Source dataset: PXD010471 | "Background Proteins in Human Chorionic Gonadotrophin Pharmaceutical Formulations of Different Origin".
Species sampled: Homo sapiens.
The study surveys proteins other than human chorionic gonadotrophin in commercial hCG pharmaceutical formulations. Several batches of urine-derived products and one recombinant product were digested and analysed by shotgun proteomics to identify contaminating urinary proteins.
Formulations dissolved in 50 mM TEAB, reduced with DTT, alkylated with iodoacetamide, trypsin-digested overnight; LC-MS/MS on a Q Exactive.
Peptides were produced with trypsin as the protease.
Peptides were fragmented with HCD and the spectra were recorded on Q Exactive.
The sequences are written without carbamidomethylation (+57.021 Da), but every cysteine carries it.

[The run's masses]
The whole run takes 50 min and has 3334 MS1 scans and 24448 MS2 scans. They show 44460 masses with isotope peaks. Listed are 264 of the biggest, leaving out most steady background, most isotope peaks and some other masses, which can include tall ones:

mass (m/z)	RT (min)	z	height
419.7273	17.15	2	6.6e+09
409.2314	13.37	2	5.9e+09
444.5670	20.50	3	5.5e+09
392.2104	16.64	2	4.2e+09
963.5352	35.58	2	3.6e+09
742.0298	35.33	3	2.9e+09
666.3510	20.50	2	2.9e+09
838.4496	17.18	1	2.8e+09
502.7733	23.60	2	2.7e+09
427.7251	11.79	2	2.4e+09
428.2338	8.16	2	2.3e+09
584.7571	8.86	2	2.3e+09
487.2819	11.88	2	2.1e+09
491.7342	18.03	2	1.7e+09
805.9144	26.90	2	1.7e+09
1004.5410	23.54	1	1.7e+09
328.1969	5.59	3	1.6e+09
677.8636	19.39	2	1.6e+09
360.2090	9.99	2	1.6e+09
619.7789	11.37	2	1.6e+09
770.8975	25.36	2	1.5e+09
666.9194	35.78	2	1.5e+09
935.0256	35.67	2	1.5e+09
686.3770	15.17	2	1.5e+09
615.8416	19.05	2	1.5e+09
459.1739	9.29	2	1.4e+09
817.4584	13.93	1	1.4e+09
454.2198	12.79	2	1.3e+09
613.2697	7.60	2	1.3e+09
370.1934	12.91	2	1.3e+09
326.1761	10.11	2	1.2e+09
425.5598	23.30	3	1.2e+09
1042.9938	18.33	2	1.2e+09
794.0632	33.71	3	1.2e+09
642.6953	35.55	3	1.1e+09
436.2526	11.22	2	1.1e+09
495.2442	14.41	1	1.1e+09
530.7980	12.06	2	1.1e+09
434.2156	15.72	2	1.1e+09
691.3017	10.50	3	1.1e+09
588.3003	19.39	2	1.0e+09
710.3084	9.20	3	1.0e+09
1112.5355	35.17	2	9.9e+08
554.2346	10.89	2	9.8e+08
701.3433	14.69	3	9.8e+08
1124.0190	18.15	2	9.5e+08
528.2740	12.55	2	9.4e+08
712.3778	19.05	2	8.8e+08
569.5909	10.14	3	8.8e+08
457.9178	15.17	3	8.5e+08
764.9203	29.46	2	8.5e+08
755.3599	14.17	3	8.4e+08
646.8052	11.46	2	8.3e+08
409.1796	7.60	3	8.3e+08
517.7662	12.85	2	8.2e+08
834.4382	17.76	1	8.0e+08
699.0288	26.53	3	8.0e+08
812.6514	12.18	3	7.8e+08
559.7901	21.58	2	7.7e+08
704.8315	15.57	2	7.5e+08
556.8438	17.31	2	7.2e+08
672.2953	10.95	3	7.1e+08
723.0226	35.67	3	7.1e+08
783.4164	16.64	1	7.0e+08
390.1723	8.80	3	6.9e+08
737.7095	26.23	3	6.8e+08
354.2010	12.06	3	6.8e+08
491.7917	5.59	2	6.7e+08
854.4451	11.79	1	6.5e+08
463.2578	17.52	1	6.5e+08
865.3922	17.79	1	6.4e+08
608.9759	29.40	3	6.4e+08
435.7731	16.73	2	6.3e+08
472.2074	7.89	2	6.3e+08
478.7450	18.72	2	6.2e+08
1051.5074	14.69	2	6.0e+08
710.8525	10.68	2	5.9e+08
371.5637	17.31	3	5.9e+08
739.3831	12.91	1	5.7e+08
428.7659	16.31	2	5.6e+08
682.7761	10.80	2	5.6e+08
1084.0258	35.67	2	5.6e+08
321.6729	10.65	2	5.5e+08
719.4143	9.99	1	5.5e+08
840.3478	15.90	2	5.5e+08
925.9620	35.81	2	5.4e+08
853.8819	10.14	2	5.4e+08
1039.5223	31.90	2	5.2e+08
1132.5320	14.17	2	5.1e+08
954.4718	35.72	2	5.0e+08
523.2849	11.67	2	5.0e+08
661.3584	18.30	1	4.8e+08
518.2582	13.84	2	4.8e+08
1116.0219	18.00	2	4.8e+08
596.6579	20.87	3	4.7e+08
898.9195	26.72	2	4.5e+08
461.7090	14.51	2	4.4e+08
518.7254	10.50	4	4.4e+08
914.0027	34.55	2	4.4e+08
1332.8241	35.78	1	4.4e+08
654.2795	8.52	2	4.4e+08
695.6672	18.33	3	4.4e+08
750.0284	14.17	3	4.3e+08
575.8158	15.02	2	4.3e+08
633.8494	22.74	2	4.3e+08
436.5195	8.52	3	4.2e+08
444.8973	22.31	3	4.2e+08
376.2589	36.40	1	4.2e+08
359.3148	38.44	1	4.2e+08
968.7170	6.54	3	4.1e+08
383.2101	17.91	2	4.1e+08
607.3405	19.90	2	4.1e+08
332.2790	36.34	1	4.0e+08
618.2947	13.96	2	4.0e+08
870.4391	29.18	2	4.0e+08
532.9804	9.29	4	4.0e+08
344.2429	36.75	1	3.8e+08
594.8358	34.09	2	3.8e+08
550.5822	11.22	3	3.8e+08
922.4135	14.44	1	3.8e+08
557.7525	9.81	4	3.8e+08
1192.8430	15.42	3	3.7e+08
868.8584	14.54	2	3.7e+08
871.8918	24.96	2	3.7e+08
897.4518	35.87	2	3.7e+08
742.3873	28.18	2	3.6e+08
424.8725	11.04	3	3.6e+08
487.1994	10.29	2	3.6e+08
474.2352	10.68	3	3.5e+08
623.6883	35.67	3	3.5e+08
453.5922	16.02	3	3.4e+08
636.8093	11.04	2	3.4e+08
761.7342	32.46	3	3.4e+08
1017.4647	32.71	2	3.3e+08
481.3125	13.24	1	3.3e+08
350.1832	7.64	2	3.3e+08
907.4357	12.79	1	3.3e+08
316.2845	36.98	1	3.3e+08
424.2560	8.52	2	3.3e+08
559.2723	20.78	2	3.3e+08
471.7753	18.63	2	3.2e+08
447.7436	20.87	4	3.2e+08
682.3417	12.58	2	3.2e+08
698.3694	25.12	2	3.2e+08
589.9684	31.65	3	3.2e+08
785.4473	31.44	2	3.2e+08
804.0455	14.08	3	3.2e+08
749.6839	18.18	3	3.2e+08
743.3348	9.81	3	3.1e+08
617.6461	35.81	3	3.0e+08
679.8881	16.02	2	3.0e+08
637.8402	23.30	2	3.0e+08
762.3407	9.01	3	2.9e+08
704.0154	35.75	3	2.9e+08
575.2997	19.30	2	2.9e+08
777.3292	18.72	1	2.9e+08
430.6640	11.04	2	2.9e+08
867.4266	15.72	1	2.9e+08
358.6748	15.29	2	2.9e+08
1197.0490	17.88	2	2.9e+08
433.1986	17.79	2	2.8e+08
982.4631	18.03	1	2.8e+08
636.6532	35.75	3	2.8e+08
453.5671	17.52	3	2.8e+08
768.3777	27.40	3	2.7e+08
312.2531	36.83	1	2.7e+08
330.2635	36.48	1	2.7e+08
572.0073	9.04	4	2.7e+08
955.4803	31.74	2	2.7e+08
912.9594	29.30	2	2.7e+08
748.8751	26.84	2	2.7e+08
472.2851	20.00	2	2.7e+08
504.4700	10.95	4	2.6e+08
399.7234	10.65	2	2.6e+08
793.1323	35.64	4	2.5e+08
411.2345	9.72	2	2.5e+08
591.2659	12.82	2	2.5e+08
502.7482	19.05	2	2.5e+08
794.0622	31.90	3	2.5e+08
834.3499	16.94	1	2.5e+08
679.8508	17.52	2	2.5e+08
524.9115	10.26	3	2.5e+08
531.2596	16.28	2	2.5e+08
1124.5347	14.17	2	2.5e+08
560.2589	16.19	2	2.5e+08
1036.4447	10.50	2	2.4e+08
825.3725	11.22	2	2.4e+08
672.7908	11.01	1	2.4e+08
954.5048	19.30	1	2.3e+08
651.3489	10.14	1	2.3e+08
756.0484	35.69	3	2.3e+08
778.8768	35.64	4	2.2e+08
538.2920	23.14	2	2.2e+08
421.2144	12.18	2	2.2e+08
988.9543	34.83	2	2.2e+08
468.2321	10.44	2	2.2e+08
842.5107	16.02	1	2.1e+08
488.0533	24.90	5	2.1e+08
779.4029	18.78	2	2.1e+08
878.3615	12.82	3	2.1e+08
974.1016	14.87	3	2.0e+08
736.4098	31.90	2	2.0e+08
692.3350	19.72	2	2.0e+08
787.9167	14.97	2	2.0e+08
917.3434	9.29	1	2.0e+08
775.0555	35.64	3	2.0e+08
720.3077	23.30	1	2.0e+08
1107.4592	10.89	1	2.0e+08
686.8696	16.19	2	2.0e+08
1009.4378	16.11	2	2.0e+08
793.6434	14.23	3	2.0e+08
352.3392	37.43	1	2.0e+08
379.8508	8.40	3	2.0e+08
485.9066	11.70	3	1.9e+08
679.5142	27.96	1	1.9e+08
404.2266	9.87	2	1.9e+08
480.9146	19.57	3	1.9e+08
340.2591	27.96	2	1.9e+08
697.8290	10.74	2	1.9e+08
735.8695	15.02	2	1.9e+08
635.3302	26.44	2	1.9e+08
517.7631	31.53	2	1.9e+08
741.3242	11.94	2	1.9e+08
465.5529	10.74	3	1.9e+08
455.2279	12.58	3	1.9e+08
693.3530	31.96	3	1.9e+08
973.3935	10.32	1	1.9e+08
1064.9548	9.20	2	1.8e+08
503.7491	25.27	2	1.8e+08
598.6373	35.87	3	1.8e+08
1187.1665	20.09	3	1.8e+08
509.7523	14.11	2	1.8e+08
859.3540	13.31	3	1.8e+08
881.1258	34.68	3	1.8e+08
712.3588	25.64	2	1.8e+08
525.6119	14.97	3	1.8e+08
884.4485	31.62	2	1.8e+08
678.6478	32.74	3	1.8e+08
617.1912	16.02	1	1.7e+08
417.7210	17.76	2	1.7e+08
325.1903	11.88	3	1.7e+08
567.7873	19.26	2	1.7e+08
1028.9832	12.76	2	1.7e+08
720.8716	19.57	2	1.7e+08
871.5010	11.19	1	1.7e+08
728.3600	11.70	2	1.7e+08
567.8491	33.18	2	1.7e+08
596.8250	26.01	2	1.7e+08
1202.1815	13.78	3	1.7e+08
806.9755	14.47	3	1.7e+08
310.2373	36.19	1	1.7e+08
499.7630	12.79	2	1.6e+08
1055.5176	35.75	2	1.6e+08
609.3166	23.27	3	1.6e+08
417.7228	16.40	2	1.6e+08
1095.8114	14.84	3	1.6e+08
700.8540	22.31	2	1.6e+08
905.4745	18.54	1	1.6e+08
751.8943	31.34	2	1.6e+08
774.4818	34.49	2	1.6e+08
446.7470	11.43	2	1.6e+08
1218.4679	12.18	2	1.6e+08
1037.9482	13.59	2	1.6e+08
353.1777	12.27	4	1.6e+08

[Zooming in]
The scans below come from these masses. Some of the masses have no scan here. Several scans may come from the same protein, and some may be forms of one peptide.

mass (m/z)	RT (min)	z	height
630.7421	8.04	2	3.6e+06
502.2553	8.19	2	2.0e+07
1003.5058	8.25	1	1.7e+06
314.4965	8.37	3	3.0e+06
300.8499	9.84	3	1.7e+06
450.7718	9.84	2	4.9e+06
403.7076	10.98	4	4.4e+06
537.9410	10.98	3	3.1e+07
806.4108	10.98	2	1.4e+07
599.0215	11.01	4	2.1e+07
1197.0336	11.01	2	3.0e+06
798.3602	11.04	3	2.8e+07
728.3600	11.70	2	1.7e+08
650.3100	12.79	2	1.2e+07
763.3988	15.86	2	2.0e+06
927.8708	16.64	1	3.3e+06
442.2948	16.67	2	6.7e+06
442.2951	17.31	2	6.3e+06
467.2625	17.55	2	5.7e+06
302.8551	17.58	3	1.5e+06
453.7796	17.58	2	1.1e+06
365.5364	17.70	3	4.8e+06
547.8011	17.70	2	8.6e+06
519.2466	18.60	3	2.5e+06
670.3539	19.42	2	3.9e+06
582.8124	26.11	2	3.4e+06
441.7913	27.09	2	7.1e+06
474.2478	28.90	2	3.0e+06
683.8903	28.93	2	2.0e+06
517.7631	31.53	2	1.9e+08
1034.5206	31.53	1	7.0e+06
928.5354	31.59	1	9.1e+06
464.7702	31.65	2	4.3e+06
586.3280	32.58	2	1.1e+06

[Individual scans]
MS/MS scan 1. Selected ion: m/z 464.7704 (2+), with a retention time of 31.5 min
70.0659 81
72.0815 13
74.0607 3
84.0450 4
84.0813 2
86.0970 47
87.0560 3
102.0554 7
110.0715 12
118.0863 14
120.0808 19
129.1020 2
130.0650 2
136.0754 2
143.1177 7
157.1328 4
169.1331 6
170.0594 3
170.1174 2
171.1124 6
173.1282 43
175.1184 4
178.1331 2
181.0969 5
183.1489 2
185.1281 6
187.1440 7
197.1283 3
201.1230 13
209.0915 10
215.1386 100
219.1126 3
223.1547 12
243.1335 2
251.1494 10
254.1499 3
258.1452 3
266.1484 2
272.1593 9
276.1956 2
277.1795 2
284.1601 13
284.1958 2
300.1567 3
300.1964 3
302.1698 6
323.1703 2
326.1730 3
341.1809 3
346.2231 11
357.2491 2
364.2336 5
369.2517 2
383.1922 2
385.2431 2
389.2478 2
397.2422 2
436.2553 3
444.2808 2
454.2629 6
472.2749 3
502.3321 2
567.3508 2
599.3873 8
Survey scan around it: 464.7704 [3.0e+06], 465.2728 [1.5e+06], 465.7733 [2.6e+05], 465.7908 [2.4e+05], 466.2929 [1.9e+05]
Leading candidate: SLTLGIEPV
Chance of being right: 98%
Also possible: -
From: Vasorin (VASN, Q6EMK4)
Assigned peaks: 70.0659 imm(P) | 72.0815 imm(V) | 74.0607 imm(T) | 84.0450 imm(E-18) | 86.0970 imm(L/I) | 102.0554 imm(E) | 118.0863 y1 | 143.1177 int(LG-28) | 171.1124 int(LG) | 173.1282 a2 | 197.1283 y2-18 | 201.1230 b2 | 215.1386 y2 | 243.1335 int(IE) | 254.1499 int(TLG-18) | 272.1593 int(TLG) | 284.1601 b3-18 | 284.1958 int(LGI) | 300.1567 int(GIE) | 302.1698 b3 | 326.1730 y3-18 | 385.2431 int(LTLG) | 397.2422 b4-18 | 444.2808 a5 | 454.2629 b5-18 | 472.2749 b5 | 567.3508 b6-18

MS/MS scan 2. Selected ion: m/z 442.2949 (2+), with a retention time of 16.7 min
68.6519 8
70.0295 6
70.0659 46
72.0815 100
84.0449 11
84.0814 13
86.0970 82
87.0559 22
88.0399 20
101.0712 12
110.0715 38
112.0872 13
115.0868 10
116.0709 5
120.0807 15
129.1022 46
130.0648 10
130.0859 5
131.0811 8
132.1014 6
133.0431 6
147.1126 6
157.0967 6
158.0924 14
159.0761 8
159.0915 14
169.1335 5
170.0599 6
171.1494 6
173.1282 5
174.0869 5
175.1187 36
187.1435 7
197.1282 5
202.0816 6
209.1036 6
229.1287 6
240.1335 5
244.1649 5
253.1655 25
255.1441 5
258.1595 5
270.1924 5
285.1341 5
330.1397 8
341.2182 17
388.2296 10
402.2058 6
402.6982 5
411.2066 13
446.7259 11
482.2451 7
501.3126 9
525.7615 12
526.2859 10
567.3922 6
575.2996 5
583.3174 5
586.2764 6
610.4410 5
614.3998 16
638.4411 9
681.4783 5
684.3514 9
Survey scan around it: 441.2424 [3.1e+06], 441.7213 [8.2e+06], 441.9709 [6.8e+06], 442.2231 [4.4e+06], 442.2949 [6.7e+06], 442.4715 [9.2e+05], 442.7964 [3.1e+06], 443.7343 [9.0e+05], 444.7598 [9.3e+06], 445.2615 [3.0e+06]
Leading candidate: LRLLAAAR
Chance of being right: 99%
Also possible: -
From: Vasorin (VASN, Q6EMK4)
Assigned peaks: 86.0970 imm(L/I) | 112.0872 imm(R-17) | 158.0924 y1-17 | 175.1187 y1 | 229.1287 y2-17 | 253.1655 b2-17 | 270.1924 b2 | 388.2296 y4 | 501.3126 y5 | 567.3922 b5 | 610.4410 a6 | 614.3998 y6 | 638.4411 b6

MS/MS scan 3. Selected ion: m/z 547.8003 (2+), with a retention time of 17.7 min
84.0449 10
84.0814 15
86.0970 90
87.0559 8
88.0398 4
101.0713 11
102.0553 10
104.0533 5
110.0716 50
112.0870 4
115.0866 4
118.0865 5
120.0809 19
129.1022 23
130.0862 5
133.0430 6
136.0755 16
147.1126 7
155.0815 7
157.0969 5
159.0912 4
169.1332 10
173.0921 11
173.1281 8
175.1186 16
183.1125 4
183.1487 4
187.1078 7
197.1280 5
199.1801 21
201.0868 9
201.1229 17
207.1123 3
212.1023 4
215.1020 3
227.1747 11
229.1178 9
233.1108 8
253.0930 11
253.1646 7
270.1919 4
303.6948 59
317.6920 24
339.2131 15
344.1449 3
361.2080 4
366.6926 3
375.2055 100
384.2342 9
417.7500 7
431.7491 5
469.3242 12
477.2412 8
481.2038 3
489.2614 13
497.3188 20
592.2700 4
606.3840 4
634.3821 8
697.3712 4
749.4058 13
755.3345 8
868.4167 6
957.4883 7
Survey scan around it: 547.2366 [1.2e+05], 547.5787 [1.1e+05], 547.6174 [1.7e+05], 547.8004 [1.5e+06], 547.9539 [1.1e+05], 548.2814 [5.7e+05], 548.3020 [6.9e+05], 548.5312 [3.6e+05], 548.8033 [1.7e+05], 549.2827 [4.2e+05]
Leading candidate: LRNLHDLDV
Chance of being right: 99%
Also possible: -
From: Vasorin (VASN, Q6EMK4)
Assigned peaks: 86.0970 imm(L/I) | 87.0559 imm(N) | 88.0398 imm(D) | 110.0716 imm(H) | 112.0870 imm(R-17) | 118.0865 y1 | 201.1229 int(DL-28) | 215.1020 y2-18 | 229.1178 int(DL) | 233.1108 y2 | 253.0930 int(HD) | 253.1646 b2-17 | 270.1919 b2 | 317.6920 b5^2 | 344.1449 int(DLD) | 366.6926 b6-17^2 | 375.2055 b6^2 | 384.2342 b3 | 431.7491 b7^2 | 469.3242 a4 | 481.2038 int(HDLD) | 489.2614 b8^2 | 497.3188 b4 | 606.3840 a5 | 634.3821 b5 | 749.4058 b6

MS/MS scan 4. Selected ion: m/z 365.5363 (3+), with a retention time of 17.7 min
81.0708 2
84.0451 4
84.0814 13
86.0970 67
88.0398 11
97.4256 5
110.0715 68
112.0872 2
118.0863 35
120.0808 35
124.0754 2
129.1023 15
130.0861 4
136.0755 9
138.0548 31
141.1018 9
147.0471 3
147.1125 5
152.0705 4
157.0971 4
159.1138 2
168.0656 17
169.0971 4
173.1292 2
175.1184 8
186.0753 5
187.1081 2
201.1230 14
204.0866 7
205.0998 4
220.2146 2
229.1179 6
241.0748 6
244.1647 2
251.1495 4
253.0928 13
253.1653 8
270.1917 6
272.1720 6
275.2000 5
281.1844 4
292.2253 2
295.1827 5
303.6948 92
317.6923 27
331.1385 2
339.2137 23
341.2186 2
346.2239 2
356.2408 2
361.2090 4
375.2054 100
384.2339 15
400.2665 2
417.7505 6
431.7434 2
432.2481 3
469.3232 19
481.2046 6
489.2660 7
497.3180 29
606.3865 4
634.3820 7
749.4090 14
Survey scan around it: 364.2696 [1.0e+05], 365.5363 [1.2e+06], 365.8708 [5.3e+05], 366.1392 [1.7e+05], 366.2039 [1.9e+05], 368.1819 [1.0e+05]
Same neutral mass as scan 3, in a different charge state and at about the same time. Recurring here: that scan's b4, b5, b5^2, b6, b6^2, b7^2, b8^2 and y1.
Leading candidate: LRNLHDLDV
Chance of being right: 99%
Also possible: -
From: Vasorin (VASN, Q6EMK4)
Assigned peaks: 86.0970 imm(L/I) | 88.0398 imm(D) | 110.0715 imm(H) | 112.0872 imm(R-17) | 118.0863 y1 | 201.1230 int(DL-28) | 229.1179 int(DL) | 251.1495 int(LH) | 253.0928 int(HD) | 253.1653 b2-17 | 270.1917 b2 | 317.6923 b5^2 | 356.2408 a3 | 375.2054 b6^2 | 384.2339 b3 | 431.7434 b7^2 | 469.3232 a4 | 481.2046 int(HDLD) | 489.2660 b8^2 | 497.3180 b4 | 606.3865 a5 | 634.3820 b5 | 749.4090 b6

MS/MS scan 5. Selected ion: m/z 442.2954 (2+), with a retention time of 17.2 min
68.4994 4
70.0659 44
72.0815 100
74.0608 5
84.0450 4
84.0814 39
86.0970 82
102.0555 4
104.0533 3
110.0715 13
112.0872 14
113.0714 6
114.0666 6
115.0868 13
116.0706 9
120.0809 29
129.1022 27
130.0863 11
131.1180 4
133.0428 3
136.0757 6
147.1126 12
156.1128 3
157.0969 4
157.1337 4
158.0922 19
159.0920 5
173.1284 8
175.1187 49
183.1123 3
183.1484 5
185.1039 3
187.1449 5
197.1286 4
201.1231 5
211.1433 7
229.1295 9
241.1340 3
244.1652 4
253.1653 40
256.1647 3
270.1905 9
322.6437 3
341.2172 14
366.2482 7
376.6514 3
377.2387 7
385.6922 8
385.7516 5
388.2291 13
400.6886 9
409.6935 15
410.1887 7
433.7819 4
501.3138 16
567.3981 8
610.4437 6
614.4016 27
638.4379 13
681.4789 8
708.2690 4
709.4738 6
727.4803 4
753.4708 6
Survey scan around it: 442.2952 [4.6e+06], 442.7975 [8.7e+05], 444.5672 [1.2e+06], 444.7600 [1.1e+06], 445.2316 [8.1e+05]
Same precursor as scan 2. Shared peaks include that scan's b2, b5, b6, y1, y4, y5 and y6.
Leading candidate: LRLLAAAR
Chance of being right: 99%
Also possible: -
From: Vasorin (VASN, Q6EMK4)
Assigned peaks: 86.0970 imm(L/I) | 112.0872 imm(R-17) | 158.0922 y1-17 | 175.1187 y1 | 229.1295 y2-17 | 253.1653 b2-17 | 256.1647 int(LAA) | 270.1905 b2 | 366.2482 b3-17 | 377.2387 y7-17^2 | 385.7516 y7^2 | 388.2291 y4 | 433.7819 precursor-17^2 | 501.3138 y5 | 567.3981 b5 | 610.4437 a6 | 614.4016 y6 | 638.4379 b6 | 681.4789 a7 | 709.4738 b7 | 753.4708 y7-17

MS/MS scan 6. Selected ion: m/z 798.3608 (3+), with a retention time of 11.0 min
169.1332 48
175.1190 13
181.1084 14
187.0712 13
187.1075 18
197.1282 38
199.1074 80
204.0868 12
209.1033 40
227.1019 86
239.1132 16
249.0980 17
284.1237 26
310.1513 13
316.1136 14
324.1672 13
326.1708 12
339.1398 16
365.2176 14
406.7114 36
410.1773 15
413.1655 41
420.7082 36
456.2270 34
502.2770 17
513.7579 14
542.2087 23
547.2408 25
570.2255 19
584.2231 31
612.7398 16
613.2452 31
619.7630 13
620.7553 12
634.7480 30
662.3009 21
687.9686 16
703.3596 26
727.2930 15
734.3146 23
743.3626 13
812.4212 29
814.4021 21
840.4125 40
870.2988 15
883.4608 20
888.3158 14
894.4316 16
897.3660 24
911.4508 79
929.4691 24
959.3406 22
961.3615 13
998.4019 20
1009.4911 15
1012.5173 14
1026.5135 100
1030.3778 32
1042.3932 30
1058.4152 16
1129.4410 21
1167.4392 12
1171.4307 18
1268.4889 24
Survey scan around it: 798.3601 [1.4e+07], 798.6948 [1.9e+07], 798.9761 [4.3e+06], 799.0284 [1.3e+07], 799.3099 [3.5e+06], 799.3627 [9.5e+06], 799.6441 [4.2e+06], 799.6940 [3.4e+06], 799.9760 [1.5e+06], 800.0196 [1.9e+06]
Leading candidate: VPEGEEACGEAHTPPAVHSNHAP
Chance of being right: 90%
Also possible: -
From: Vasorin (VASN, Q6EMK4)
Assigned peaks: 169.1332 a2 | 187.1075 y2 | 197.1282 b2 | 284.1237 int(PEG) | 310.1513 int(AHT) | 316.1136 int(EGE) | 324.1672 y3 | 326.1708 b3 | 339.1398 int(HSN) | 365.2176 int(PPAV) | 410.1773 int(SNHA) | 413.1655 int(PEGE) | 456.2270 y9-18^2 | 502.2770 int(PPAVH) | 513.7579 y10^2 | 542.2087 int(PEGEE) | 613.2452 int(PEGEEA) | 662.3009 y6 | 743.3626 y7-18 | 814.4021 y8-18 | 911.4508 y9-18 | 929.4691 y9 | 1009.4911 y10-17 | 1026.5135 y10 | 1058.4152 b10 | 1129.4410 b11

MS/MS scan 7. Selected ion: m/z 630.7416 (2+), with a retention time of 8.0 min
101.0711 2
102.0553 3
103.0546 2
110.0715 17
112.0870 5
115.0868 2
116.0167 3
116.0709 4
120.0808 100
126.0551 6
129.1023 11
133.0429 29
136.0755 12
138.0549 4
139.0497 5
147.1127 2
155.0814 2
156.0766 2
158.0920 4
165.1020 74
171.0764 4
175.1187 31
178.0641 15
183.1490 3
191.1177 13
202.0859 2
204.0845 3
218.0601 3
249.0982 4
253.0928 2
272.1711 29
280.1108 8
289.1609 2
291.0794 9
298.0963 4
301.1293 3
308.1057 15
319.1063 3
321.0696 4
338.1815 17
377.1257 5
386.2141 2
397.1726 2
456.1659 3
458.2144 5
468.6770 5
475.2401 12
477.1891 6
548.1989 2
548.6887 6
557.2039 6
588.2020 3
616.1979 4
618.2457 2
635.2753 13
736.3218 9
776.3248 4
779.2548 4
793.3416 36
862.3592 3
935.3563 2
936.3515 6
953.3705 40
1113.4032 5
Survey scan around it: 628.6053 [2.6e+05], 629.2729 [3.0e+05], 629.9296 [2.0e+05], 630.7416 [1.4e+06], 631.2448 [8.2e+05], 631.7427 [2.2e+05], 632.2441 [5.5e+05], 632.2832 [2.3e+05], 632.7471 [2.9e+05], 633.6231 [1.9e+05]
Leading candidate: FCCGTCHYR
Chance of being right: 99%
Also possible: -
From: Protein shisa-7 (SHISA7, A6NL88)
Assigned peaks: 110.0715 imm(H) | 112.0870 imm(R-17) | 120.0808 imm(F) | 133.0429 imm(C(cam)) | 136.0755 imm(Y) | 158.0920 y1-17 | 175.1187 y1 | 218.0601 int(CG) | 280.1108 a2 | 298.0963 int(CH) | 301.1293 int(HY) | 308.1057 b2 | 319.1063 int(CGT) | 321.0696 int(CC) | 338.1815 y2 | 397.1726 y6^2 | 456.1659 int(GTCH) | 458.2144 y3-17 | 468.6770 y7-17^2 | 475.2401 y3 | 477.1891 y7^2 | 548.1989 y8-18^2 | 548.6887 y8-17^2 | 557.2039 y8^2 | 618.2457 y4-17 | 635.2753 y4 | 736.3218 y5 | 793.3416 y6 | 935.3563 y7-18 | 936.3515 y7-17 | 953.3705 y7 | 1113.4032 y8

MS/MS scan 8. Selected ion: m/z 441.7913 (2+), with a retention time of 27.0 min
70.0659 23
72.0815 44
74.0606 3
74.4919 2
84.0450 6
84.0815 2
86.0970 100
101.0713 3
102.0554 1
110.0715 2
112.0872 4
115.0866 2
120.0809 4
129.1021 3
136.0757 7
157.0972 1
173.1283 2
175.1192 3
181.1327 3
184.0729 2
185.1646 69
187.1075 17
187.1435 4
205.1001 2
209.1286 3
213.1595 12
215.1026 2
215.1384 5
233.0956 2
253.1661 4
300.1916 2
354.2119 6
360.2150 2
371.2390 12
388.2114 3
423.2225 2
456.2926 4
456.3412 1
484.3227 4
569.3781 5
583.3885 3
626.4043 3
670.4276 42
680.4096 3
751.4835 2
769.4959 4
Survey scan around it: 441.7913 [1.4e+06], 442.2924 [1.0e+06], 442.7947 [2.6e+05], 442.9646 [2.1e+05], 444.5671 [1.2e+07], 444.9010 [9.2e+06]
Leading candidate: LVTLRLPA
Chance of being right: 99%
Also possible: -
From: Vasorin (VASN, Q6EMK4)
Assigned peaks: 70.0659 imm(P) | 72.0815 imm(V) | 74.0606 imm(T) | 86.0970 imm(L/I) | 112.0872 imm(R-17) | 185.1646 a2 | 187.1075 y2 | 187.1435 int(TL-28) | 213.1595 b2 | 215.1384 int(TL) | 300.1916 y3 | 371.2390 int(TLR) | 456.2926 y4 | 484.3227 int(TLRL) | 569.3781 y5 | 583.3885 b5 | 670.4276 y6 | 751.4835 y7-18 | 769.4959 y7

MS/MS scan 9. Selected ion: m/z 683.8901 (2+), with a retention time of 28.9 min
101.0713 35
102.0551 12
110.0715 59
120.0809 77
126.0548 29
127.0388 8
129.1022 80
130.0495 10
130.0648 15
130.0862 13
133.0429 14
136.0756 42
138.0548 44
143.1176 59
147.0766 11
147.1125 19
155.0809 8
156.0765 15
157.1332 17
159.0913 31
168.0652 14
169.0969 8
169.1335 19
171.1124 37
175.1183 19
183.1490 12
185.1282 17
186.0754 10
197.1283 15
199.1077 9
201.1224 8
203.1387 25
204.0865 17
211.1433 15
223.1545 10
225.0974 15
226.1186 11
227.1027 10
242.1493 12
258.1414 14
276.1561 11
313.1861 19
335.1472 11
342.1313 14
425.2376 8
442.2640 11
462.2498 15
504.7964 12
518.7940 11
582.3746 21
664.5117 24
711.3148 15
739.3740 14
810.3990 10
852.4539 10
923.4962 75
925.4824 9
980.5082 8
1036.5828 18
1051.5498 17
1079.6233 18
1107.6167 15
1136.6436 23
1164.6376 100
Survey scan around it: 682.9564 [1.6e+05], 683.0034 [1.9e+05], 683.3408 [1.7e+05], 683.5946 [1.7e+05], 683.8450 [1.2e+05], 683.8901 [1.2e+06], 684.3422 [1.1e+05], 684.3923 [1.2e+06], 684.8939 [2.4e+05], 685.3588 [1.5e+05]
Leading candidate: IAQLRPEDLAGLA
Chance of being right: 99%
Also possible: -
From: Vasorin (VASN, Q6EMK4)
Assigned peaks: 101.0713 imm(Q) | 102.0551 imm(E) | 157.1332 a2 | 185.1282 b2 | 203.1387 y2 | 242.1493 y3-18 | 313.1861 b3 | 342.1313 int(PED) | 462.2498 b8^2 | 518.7940 b9^2 | 582.3746 b5 | 923.4962 b8 | 1036.5828 b9 | 1079.6233 a10 | 1107.6167 b10 | 1136.6436 a11 | 1164.6376 b11

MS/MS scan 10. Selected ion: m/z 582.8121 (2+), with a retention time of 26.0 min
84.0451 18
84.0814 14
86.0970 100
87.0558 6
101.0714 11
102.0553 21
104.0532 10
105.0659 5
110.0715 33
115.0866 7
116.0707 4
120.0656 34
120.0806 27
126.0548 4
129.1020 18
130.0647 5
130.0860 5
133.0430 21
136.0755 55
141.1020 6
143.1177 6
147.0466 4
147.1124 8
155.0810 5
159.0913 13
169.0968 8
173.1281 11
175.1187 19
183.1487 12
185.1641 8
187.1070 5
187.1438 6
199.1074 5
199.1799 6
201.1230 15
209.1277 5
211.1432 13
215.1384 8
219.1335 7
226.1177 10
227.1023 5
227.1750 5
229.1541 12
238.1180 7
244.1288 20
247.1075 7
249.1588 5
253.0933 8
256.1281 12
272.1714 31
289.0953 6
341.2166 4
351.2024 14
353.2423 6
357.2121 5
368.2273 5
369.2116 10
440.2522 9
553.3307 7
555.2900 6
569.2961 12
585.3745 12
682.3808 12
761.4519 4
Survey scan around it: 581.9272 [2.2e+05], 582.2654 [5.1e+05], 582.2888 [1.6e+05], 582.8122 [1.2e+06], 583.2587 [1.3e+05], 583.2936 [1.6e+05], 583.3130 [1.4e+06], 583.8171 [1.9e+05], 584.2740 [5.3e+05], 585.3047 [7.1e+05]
Leading candidate: LPASLAEYTVT
Chance of being right: 99%
Also possible: -
From: Vasorin (VASN, Q6EMK4)
Assigned peaks: 84.0451 imm(E-18) | 86.0970 imm(L/I) | 102.0553 y1-18 | 120.0656 y1 | 136.0755 imm(Y) | 183.1487 a2 | 201.1230 y2-18 | 211.1432 b2 | 219.1335 y2 | 238.1180 int(PAS-18) | 256.1281 int(PAS) | 341.2166 a4 | 351.2024 b4-18 | 369.2116 b4 | 440.2522 int(PASLA) | 553.3307 b6 | 682.3808 b7

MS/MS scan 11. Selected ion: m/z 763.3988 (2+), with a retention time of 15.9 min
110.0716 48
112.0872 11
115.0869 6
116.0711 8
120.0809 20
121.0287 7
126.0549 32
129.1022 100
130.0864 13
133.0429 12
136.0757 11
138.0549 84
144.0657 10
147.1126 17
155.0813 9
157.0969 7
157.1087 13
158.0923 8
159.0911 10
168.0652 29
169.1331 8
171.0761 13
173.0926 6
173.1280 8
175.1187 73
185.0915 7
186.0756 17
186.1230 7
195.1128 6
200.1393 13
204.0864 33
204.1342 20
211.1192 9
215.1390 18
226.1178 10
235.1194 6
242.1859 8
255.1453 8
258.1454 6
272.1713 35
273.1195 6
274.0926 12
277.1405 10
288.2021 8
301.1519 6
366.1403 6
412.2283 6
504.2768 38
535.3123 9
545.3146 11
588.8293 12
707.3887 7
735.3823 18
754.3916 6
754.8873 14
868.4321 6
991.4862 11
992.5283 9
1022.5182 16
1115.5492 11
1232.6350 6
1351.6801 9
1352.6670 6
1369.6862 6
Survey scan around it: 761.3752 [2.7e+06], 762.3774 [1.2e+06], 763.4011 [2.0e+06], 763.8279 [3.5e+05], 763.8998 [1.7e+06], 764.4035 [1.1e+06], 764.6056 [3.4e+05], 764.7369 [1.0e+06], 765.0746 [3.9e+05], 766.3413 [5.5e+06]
Leading candidate: RHIQPGAFDTLDR
Chance of being right: 90%
Also possible: -
From: Vasorin (VASN, Q6EMK4)
Assigned peaks: 110.0716 imm(H) | 112.0872 imm(R-17) | 120.0809 imm(F) | 157.1087 y1-18 | 158.0923 y1-17 | 175.1187 y1 | 226.1178 int(PGA) | 273.1195 y2-17 | 277.1405 b2-17 | 504.2768 y4 | 535.3123 b4 | 754.3916 precursor-18^2 | 754.8873 precursor-17^2 | 991.4862 y9 | 1022.5182 b9 | 1232.6350 y11 | 1351.6801 b12 | 1352.6670 y12-17 | 1369.6862 y12

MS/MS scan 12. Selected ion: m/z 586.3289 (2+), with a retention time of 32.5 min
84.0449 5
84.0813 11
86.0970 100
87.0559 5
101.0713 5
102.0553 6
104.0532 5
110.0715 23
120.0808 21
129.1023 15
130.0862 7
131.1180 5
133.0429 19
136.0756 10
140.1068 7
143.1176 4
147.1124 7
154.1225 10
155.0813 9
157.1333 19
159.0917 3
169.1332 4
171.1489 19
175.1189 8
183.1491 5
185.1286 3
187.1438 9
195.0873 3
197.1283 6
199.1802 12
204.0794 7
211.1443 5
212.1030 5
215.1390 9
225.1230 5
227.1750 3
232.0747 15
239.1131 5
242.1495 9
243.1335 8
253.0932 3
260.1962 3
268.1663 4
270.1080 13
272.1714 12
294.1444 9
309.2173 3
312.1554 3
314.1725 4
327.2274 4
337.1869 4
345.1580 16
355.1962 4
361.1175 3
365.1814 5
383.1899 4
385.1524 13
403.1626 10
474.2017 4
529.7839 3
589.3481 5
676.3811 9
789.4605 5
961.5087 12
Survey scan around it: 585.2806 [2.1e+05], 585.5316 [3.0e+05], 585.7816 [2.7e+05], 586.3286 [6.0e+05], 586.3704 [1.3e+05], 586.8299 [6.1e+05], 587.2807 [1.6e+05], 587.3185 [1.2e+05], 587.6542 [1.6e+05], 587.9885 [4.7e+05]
Leading candidate: LPGDLSGLFPR
Chance of being right: 99%
Also possible: -
From: Vasorin (VASN, Q6EMK4)
Assigned peaks: 86.0970 imm(L/I) | 120.0808 imm(F) | 175.1189 y1 | 183.1491 a2 | 211.1443 b2 | 268.1663 b3 | 270.1080 int(PGD) | 272.1714 y2 | 355.1962 a4 | 365.1814 b4-18 | 383.1899 b4 | 529.7839 y10^2 | 589.3481 y5 | 676.3811 y6 | 789.4605 y7 | 961.5087 y9

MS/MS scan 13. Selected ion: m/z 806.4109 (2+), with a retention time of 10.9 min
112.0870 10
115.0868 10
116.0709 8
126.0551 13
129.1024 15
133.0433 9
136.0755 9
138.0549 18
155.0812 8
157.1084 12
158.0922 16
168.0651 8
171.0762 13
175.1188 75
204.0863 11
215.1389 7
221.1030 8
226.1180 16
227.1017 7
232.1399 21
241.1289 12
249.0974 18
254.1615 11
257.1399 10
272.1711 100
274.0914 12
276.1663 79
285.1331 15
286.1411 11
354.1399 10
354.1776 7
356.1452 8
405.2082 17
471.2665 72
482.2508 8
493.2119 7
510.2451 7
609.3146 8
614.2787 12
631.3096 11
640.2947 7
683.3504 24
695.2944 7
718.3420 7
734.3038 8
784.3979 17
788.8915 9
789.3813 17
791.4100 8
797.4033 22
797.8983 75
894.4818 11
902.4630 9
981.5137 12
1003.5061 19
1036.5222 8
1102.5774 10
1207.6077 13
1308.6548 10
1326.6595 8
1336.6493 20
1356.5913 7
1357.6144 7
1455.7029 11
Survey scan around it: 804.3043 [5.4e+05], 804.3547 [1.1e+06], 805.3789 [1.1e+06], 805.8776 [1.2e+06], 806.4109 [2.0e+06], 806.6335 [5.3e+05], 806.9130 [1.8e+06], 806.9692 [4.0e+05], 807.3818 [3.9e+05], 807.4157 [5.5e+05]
Leading candidate: RESHVTLASPEETR
Chance of being right: 99%
Also possible: -
From: Vasorin (VASN, Q6EMK4)
Assigned peaks: 112.0870 imm(R-17) | 157.1084 y1-18 | 158.0922 y1-17 | 175.1188 y1 | 215.1389 int(TL) | 227.1017 int(PE) | 276.1663 y2 | 354.1399 int(ESH) | 356.1452 int(PEE) | 405.2082 y3 | 482.2508 b9-18^2 | 493.2119 b4-17 | 510.2451 b4 | 609.3146 b5 | 614.2787 y5-17 | 631.3096 y5 | 718.3420 y6 | 789.3813 y7 | 797.4033 precursor-18^2 | 797.8983 precursor-17^2 | 894.4818 b8 | 902.4630 y8 | 981.5137 b9 | 1003.5061 y9 | 1102.5774 y10 | 1207.6077 b11 | 1308.6548 y12-18 | 1326.6595 y12 | 1336.6493 b12 | 1455.7029 y13

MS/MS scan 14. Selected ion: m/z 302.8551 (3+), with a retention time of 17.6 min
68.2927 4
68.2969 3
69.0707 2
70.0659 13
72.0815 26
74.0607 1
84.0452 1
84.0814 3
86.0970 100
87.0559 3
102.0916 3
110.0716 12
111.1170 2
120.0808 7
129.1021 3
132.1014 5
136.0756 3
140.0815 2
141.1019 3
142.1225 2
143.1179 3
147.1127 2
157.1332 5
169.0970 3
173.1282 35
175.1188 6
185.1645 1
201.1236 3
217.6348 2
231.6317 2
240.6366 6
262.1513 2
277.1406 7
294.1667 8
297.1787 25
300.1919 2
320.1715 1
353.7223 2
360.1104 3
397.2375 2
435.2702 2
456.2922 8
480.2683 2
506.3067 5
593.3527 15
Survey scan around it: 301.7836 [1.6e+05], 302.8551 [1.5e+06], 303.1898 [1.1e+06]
Leading candidate: LSLHRPAL
Chance of being right: 99%
Also possible: -
From: Immunoglobulin heavy constant alpha 1 (IGHA1, P01876) (or a close relative)
Assigned peaks: 70.0659 imm(P) | 86.0970 imm(L/I) | 110.0716 imm(H) | 132.1014 y1 | 141.1019 int(PA-28) | 169.0970 int(PA) | 173.1282 a2 | 201.1236 b2 | 294.1667 int(HR) | 297.1787 y5^2 | 300.1919 y3 | 353.7223 y6^2 | 397.2375 y7^2 | 456.2922 y4 | 593.3527 y5

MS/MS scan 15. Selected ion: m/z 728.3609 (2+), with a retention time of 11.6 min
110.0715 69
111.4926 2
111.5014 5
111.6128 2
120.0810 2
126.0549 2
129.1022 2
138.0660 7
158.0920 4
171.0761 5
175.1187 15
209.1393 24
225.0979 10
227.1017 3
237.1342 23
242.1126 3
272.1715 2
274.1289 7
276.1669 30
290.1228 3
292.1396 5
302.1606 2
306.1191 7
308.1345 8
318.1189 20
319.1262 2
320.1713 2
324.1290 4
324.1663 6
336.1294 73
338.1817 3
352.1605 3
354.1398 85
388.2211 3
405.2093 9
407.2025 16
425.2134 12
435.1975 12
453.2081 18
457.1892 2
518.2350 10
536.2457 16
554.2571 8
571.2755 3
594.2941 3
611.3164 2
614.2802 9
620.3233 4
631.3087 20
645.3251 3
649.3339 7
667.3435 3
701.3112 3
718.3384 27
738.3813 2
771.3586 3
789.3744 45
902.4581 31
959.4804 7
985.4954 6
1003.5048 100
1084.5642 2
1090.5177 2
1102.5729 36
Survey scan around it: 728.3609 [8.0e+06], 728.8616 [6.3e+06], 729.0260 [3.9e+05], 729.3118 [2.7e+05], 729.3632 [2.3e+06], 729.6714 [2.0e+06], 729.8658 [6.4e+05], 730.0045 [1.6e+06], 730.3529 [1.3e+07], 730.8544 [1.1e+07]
Compared with scan 13, this peptide measures about 156.10 Da lighter. The peaks in common include scan 13's y2, y3, y5, y6, y7, y8, y9 and y10. Shifted by that mass: scan 13's b4 to 354.1398 (b3 here), b5 to 453.2081 (b4 here), b8 to 738.3813 (b7 here).
Leading candidate: ESHVTLASPEETR
Chance of being right: 99%
Also possible: -
From: Vasorin (VASN, Q6EMK4)
Assigned peaks: 110.0715 imm(H) | 158.0920 y1-17 | 175.1187 y1 | 209.1393 int(HV-28) | 225.0979 int(SH) | 227.1017 int(PE) | 237.1342 int(HV) | 276.1669 y2 | 320.1713 int(HVT-18) | 324.1663 int(SHV) | 336.1294 b3-18 | 338.1817 int(HVT) | 354.1398 b3 | 405.2093 y3 | 425.2134 a4 | 435.1975 b4-18 | 453.2081 b4 | 536.2457 b5-18 | 554.2571 b5 | 611.3164 y11-18^2 | 614.2802 y5-17 | 620.3233 y11^2 | 631.3087 y5 | 649.3339 b6-18 | 667.3435 b6 | 701.3112 y6-17 | 718.3384 y6 | 738.3813 b7 | 771.3586 y7-18 | 789.3744 y7 | 902.4581 y8 | 985.4954 y9-18 | 1003.5048 y9 | 1084.5642 y10-18 | 1102.5729 y10

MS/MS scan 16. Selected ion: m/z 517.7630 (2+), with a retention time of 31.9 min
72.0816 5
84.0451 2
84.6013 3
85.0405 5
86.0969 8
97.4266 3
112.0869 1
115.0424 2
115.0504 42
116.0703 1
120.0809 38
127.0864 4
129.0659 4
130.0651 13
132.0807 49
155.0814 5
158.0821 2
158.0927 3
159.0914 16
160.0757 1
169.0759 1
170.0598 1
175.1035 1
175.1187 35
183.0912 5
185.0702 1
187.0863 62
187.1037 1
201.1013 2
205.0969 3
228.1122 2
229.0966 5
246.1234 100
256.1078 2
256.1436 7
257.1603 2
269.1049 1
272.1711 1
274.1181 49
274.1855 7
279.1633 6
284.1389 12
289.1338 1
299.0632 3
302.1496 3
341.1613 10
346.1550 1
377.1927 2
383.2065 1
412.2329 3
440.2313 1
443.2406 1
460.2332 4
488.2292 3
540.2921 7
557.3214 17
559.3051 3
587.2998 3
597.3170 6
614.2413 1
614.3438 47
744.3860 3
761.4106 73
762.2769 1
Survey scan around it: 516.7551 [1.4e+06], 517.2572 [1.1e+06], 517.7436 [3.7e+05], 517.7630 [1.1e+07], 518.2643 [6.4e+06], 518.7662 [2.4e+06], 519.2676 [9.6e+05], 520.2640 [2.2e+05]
Leading candidate: SWFGPWVR
Chance of being right: 99%
Also possible: -
From: Vasorin (VASN, Q6EMK4)
Assigned peaks: 72.0816 imm(V) | 112.0869 imm(R-17) | 120.0809 imm(F) | 127.0864 int(GP-28) | 155.0814 int(GP) | 158.0927 y1-17 | 159.0914 imm(W) | 175.1187 y1 | 205.0969 int(FG) | 246.1234 a2 | 256.1078 b2-18 | 256.1436 int(PW-28) | 257.1603 y2-17 | 274.1181 b2 | 274.1855 y2 | 279.1633 y4^2 | 284.1389 int(PW) | 302.1496 int(FGP) | 341.1613 int(GPW) | 383.2065 int(PWV) | 440.2313 int(GPWV) | 443.2406 y3-17 | 488.2292 int(WFGP) | 540.2921 y4-17 | 557.3214 y4 | 597.3170 y5-17 | 614.3438 y5 | 744.3860 y6-17 | 761.4106 y6

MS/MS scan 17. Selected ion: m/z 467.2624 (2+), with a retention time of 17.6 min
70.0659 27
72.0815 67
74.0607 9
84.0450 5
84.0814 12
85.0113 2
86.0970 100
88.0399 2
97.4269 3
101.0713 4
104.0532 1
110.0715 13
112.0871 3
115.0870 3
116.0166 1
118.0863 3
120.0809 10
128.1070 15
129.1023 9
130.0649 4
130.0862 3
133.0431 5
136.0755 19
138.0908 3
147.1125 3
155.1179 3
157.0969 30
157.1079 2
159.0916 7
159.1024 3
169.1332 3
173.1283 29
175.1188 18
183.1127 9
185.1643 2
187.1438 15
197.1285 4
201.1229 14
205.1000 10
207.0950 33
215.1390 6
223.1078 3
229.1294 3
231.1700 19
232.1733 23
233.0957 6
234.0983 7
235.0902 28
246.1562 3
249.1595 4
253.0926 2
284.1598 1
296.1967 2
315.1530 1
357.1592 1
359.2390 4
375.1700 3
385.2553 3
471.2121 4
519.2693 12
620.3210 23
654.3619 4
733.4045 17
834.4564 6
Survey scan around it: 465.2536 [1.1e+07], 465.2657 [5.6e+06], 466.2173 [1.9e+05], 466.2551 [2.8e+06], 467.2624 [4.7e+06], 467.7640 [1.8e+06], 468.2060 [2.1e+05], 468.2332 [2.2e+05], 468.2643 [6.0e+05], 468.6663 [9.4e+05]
Leading candidate: VTLTCLAR
Chance of being right: 99%
Also possible: -
From: Immunoglobulin heavy constant alpha 1 (IGHA1, P01876) (or a close relative)
Assigned peaks: 72.0815 imm(V) | 74.0607 imm(T) | 86.0970 imm(L/I) | 112.0871 imm(R-17) | 133.0431 imm(C(cam)) | 157.1079 y1-18 | 173.1283 a2 | 175.1188 y1 | 183.1127 b2-18 | 187.1438 int(TL-28) | 197.1285 int(TL-18) | 201.1229 b2 | 215.1390 int(TL) | 229.1294 y2-17 | 246.1562 y2 | 296.1967 b3-18 | 357.1592 int(LTC-18) | 359.2390 y3 | 375.1700 int(LTC) | 519.2693 y4 | 620.3210 y5 | 733.4045 y6 | 834.4564 y7

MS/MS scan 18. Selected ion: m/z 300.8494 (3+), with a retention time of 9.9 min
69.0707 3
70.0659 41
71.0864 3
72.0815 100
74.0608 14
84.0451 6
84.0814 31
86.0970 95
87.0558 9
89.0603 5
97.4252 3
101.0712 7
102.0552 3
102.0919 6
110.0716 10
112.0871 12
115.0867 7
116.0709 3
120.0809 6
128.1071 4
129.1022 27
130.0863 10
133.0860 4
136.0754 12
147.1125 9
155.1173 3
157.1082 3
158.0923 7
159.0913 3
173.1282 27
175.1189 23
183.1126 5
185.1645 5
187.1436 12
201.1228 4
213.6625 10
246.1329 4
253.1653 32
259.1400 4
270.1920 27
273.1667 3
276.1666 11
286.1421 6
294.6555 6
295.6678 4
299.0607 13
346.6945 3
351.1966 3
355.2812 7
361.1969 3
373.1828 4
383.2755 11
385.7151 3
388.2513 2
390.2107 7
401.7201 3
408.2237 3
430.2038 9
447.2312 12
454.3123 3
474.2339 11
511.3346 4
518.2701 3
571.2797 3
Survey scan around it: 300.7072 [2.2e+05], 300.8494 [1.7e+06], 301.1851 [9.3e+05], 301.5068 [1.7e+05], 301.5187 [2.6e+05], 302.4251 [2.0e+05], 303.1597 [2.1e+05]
Leading candidate: LRLAGNTR
Chance of being right: 99%
Also possible: -
From: Vasorin (VASN, Q6EMK4)
Assigned peaks: 74.0608 imm(T) | 86.0970 imm(L/I) | 87.0558 imm(N) | 112.0871 imm(R-17) | 157.1082 y1-18 | 158.0923 y1-17 | 175.1189 y1 | 253.1653 b2-17 | 259.1400 y2-17 | 270.1920 b2 | 276.1666 y2 | 355.2812 a3 | 373.1828 y3-17 | 383.2755 b3 | 385.7151 y7-17^2 | 390.2107 y3 | 430.2038 y4-17 | 447.2312 y4 | 454.3123 b4 | 511.3346 b5 | 518.2701 y5

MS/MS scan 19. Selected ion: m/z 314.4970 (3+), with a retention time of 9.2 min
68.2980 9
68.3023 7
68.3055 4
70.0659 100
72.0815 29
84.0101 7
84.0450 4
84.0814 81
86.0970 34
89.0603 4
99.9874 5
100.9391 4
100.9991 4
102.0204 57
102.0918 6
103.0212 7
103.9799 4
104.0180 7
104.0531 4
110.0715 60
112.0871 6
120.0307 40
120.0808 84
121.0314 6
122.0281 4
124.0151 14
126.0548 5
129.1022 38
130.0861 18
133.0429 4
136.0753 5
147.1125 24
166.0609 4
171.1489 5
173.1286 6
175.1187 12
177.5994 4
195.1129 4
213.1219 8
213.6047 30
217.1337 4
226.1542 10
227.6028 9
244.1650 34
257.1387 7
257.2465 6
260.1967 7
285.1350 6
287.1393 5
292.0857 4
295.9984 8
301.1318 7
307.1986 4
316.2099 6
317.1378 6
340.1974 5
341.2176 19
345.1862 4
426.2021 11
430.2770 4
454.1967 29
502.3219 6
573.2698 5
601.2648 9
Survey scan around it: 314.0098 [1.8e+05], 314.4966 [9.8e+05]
Leading candidate: RCHFPPK
Chance of being right: 95%
Also possible: -
From: Vasorin (VASN, Q6EMK4)
Assigned peaks: 70.0659 imm(P) | 84.0814 imm(K-17) | 110.0715 imm(H) | 112.0871 imm(R-17) | 120.0808 imm(F) | 129.1022 y1-18 | 130.0861 y1-17 | 133.0429 imm(C(cam)) | 147.1125 y1 | 195.1129 int(PP) | 226.1542 y2-18 | 227.6028 b3^2 | 244.1650 y2 | 257.1387 int(HF-28) | 285.1350 int(HF) | 317.1378 b2 | 341.2176 y3 | 426.2021 a3 | 454.1967 b3 | 573.2698 a4 | 601.2648 b4

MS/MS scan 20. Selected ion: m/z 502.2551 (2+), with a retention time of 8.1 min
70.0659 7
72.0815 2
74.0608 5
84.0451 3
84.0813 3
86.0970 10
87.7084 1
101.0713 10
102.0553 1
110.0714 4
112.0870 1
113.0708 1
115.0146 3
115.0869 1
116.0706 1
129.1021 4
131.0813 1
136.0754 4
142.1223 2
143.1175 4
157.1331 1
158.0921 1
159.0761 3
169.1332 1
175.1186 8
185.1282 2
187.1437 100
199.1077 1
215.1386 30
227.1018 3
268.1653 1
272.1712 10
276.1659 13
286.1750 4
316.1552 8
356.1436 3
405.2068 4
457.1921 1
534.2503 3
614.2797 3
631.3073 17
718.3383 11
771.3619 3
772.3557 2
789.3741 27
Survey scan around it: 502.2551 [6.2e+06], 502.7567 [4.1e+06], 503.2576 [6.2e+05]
Against scan 15, this peptide measures about 452.21 Da lighter. Shared peaks include that scan's y1, y2, y3, y5, y6 and y7. Shifted by that mass: scan 15's b6 to 215.1386 (b2 here), b7 to 286.1750 (b3 here).
Leading candidate: TLASPEETR
Chance of being right: 99%
Also possible: -
From: Vasorin (VASN, Q6EMK4)
Assigned peaks: 70.0659 imm(P) | 74.0608 a1 | 84.0451 imm(E-18) | 86.0970 imm(L/I) | 102.0553 imm(E) | 112.0870 imm(R-17) | 131.0813 int(AS-28) | 157.1331 int(LA-28) | 158.0921 y1-17 | 159.0761 int(AS) | 175.1186 y1 | 185.1282 int(LA) | 187.1437 a2 | 199.1077 int(PE-28) | 215.1386 b2 | 227.1018 int(PE) | 268.1653 b3-18 | 276.1659 y2 | 286.1750 b3 | 316.1552 y5^2 | 356.1436 int(PEE) | 405.2068 y3 | 457.1921 int(PEET) | 534.2503 y4 | 614.2797 y5-17 | 631.3073 y5 | 718.3383 y6 | 771.3619 y7-18 | 789.3741 y7

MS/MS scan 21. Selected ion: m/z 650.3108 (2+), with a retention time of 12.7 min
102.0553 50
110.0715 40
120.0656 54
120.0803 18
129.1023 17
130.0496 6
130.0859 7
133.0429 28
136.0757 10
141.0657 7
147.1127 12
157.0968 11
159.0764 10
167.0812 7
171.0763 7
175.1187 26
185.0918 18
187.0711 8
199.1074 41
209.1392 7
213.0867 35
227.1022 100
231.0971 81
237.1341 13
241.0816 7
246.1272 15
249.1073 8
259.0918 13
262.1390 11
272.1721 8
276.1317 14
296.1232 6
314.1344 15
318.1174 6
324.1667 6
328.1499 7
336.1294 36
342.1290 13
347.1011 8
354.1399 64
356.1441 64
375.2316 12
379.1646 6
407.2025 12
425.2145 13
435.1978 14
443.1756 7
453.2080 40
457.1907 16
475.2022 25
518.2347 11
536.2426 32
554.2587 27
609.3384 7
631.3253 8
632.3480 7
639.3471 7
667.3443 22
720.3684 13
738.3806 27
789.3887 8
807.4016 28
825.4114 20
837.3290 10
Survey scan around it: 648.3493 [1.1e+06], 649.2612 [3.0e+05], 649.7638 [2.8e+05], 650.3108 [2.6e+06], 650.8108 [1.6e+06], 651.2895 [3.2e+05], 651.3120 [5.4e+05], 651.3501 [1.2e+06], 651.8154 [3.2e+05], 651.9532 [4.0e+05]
Compared with scan 15, this peptide measures about 156.10 Da lighter. The peaks in common include that scan's b3, b4, b5, b6 and b7. Shifted by that mass: scan 15's y2 to 120.0656 (y1 here), y3 to 249.1073 (y2 here), y5 to 475.2022 (y4 here).
Leading candidate: ESHVTLASPEET
Chance of being right: 99%
Also possible: -
From: Vasorin (VASN, Q6EMK4)
Assigned peaks: 102.0553 a1 | 110.0715 imm(H) | 120.0656 y1 | 141.0657 int(AS-18) | 157.0968 int(SP-28) | 159.0764 int(AS) | 167.0812 int(SP-18) | 185.0918 int(SP) | 199.1074 int(PE-28) | 209.1392 int(HV-28) | 227.1022 int(PE) | 231.0971 y2-18 | 237.1341 int(HV) | 241.0816 int(EE-18) | 249.1073 y2 | 259.0918 int(EE) | 296.1232 int(SPE-18) | 314.1344 int(SPE) | 324.1667 int(SHV) | 336.1294 b3-18 | 354.1399 b3 | 356.1441 int(PEE) | 425.2145 a4 | 435.1978 b4-18 | 443.1756 int(SPEE) | 453.2080 b4 | 457.1907 y4-18 | 475.2022 y4 | 536.2426 b5-18 | 554.2587 b5 | 639.3471 a6 | 667.3443 b6 | 720.3684 b7-18 | 738.3806 b7 | 807.4016 b8-18 | 825.4114 b8

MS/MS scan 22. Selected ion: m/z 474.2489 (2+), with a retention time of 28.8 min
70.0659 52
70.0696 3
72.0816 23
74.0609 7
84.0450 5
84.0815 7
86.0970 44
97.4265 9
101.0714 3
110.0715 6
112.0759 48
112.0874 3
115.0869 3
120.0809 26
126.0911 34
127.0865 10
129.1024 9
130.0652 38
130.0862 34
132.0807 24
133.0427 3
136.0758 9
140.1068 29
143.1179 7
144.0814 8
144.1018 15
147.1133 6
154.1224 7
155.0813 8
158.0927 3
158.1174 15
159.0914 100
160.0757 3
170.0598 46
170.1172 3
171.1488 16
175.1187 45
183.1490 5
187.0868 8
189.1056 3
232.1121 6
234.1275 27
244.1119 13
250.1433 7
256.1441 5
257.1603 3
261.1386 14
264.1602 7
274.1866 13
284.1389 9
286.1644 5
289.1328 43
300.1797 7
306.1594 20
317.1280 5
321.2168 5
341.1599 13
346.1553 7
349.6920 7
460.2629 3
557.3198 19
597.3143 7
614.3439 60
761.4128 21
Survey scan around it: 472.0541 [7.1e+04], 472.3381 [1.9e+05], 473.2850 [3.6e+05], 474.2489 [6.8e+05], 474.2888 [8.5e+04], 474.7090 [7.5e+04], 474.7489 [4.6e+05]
Against scan 16, the neutral mass is about 87.03 Da lighter. The peaks in common include scan 16's y1, y2, y4, y5 and y6.
Leading candidate: WFGPWVR
Chance of being right: 99%
Also possible: -
From: Vasorin (VASN, Q6EMK4)
Assigned peaks: 70.0659 imm(P) | 72.0816 imm(V) | 112.0874 imm(R-17) | 120.0809 imm(F) | 158.0927 y1-17 | 159.0914 imm(W) | 175.1187 y1 | 257.1603 y2-17 | 274.1866 y2 | 306.1594 a2 | 341.1599 int(GPW) | 460.2629 y3 | 557.3198 y4 | 597.3143 y5-17 | 614.3439 y5 | 761.4128 y6

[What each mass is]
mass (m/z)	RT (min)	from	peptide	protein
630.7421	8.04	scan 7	FCCGTCHYR	SHISA7
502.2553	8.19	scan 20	TLASPEETR	VASN
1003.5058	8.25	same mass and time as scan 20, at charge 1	TLASPEETR	VASN
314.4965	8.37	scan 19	RCHFPPK	VASN
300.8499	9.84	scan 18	LRLAGNTR	VASN
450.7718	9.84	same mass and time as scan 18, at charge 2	LRLAGNTR	VASN
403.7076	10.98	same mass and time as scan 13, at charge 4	RESHVTLASPEETR	VASN
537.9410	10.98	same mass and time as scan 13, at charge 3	RESHVTLASPEETR	VASN
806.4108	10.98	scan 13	RESHVTLASPEETR	VASN
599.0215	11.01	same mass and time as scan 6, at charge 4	VPEGEEACGEAHTPPAVHSNHAP	VASN
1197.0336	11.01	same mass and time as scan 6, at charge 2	VPEGEEACGEAHTPPAVHSNHAP	VASN
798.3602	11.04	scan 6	VPEGEEACGEAHTPPAVHSNHAP	VASN
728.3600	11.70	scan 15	ESHVTLASPEETR	VASN
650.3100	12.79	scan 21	ESHVTLASPEET	VASN
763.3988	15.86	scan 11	RHIQPGAFDTLDR	VASN
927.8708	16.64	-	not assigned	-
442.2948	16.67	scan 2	LRLLAAAR	VASN
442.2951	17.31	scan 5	LRLLAAAR	VASN
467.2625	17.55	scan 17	VTLTCLAR	IGHA1 (or a close relative)
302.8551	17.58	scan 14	LSLHRPAL	IGHA1 (or a close relative)
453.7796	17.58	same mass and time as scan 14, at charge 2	LSLHRPAL	IGHA1 (or a close relative)
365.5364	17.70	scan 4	LRNLHDLDV	VASN
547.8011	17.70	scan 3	LRNLHDLDV	VASN
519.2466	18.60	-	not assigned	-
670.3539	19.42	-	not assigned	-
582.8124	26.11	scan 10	LPASLAEYTVT	VASN
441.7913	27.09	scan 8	LVTLRLPA	VASN
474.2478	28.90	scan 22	WFGPWVR	VASN
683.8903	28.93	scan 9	IAQLRPEDLAGLA	VASN
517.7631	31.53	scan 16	SWFGPWVR	VASN
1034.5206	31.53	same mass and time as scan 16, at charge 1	SWFGPWVR	VASN
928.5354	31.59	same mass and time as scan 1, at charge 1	SLTLGIEPV	VASN
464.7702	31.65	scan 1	SLTLGIEPV	VASN
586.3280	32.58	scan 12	LPGDLSGLFPR	VASN

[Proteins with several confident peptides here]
- Scans 1, 2, 3, 4, 5, 6, 8, 9, 10, 11, 12, 13, 15, 16, 18, 19, 20, 21 and 22: 17 peptides of Vasorin (VASN, Q6EMK4). These scans cover residues 137-149, 215-223, 244-264, 279-297, 307-333, 463-471, 508-523 and 543-565 of its 673 residues.
- Scans 14 and 17: 2 peptides of Immunoglobulin heavy constant alpha 1 (IGHA1, P01876). These scans cover residues 127-134 and 246-253 of its 398 residues. Each could also come from a close relative.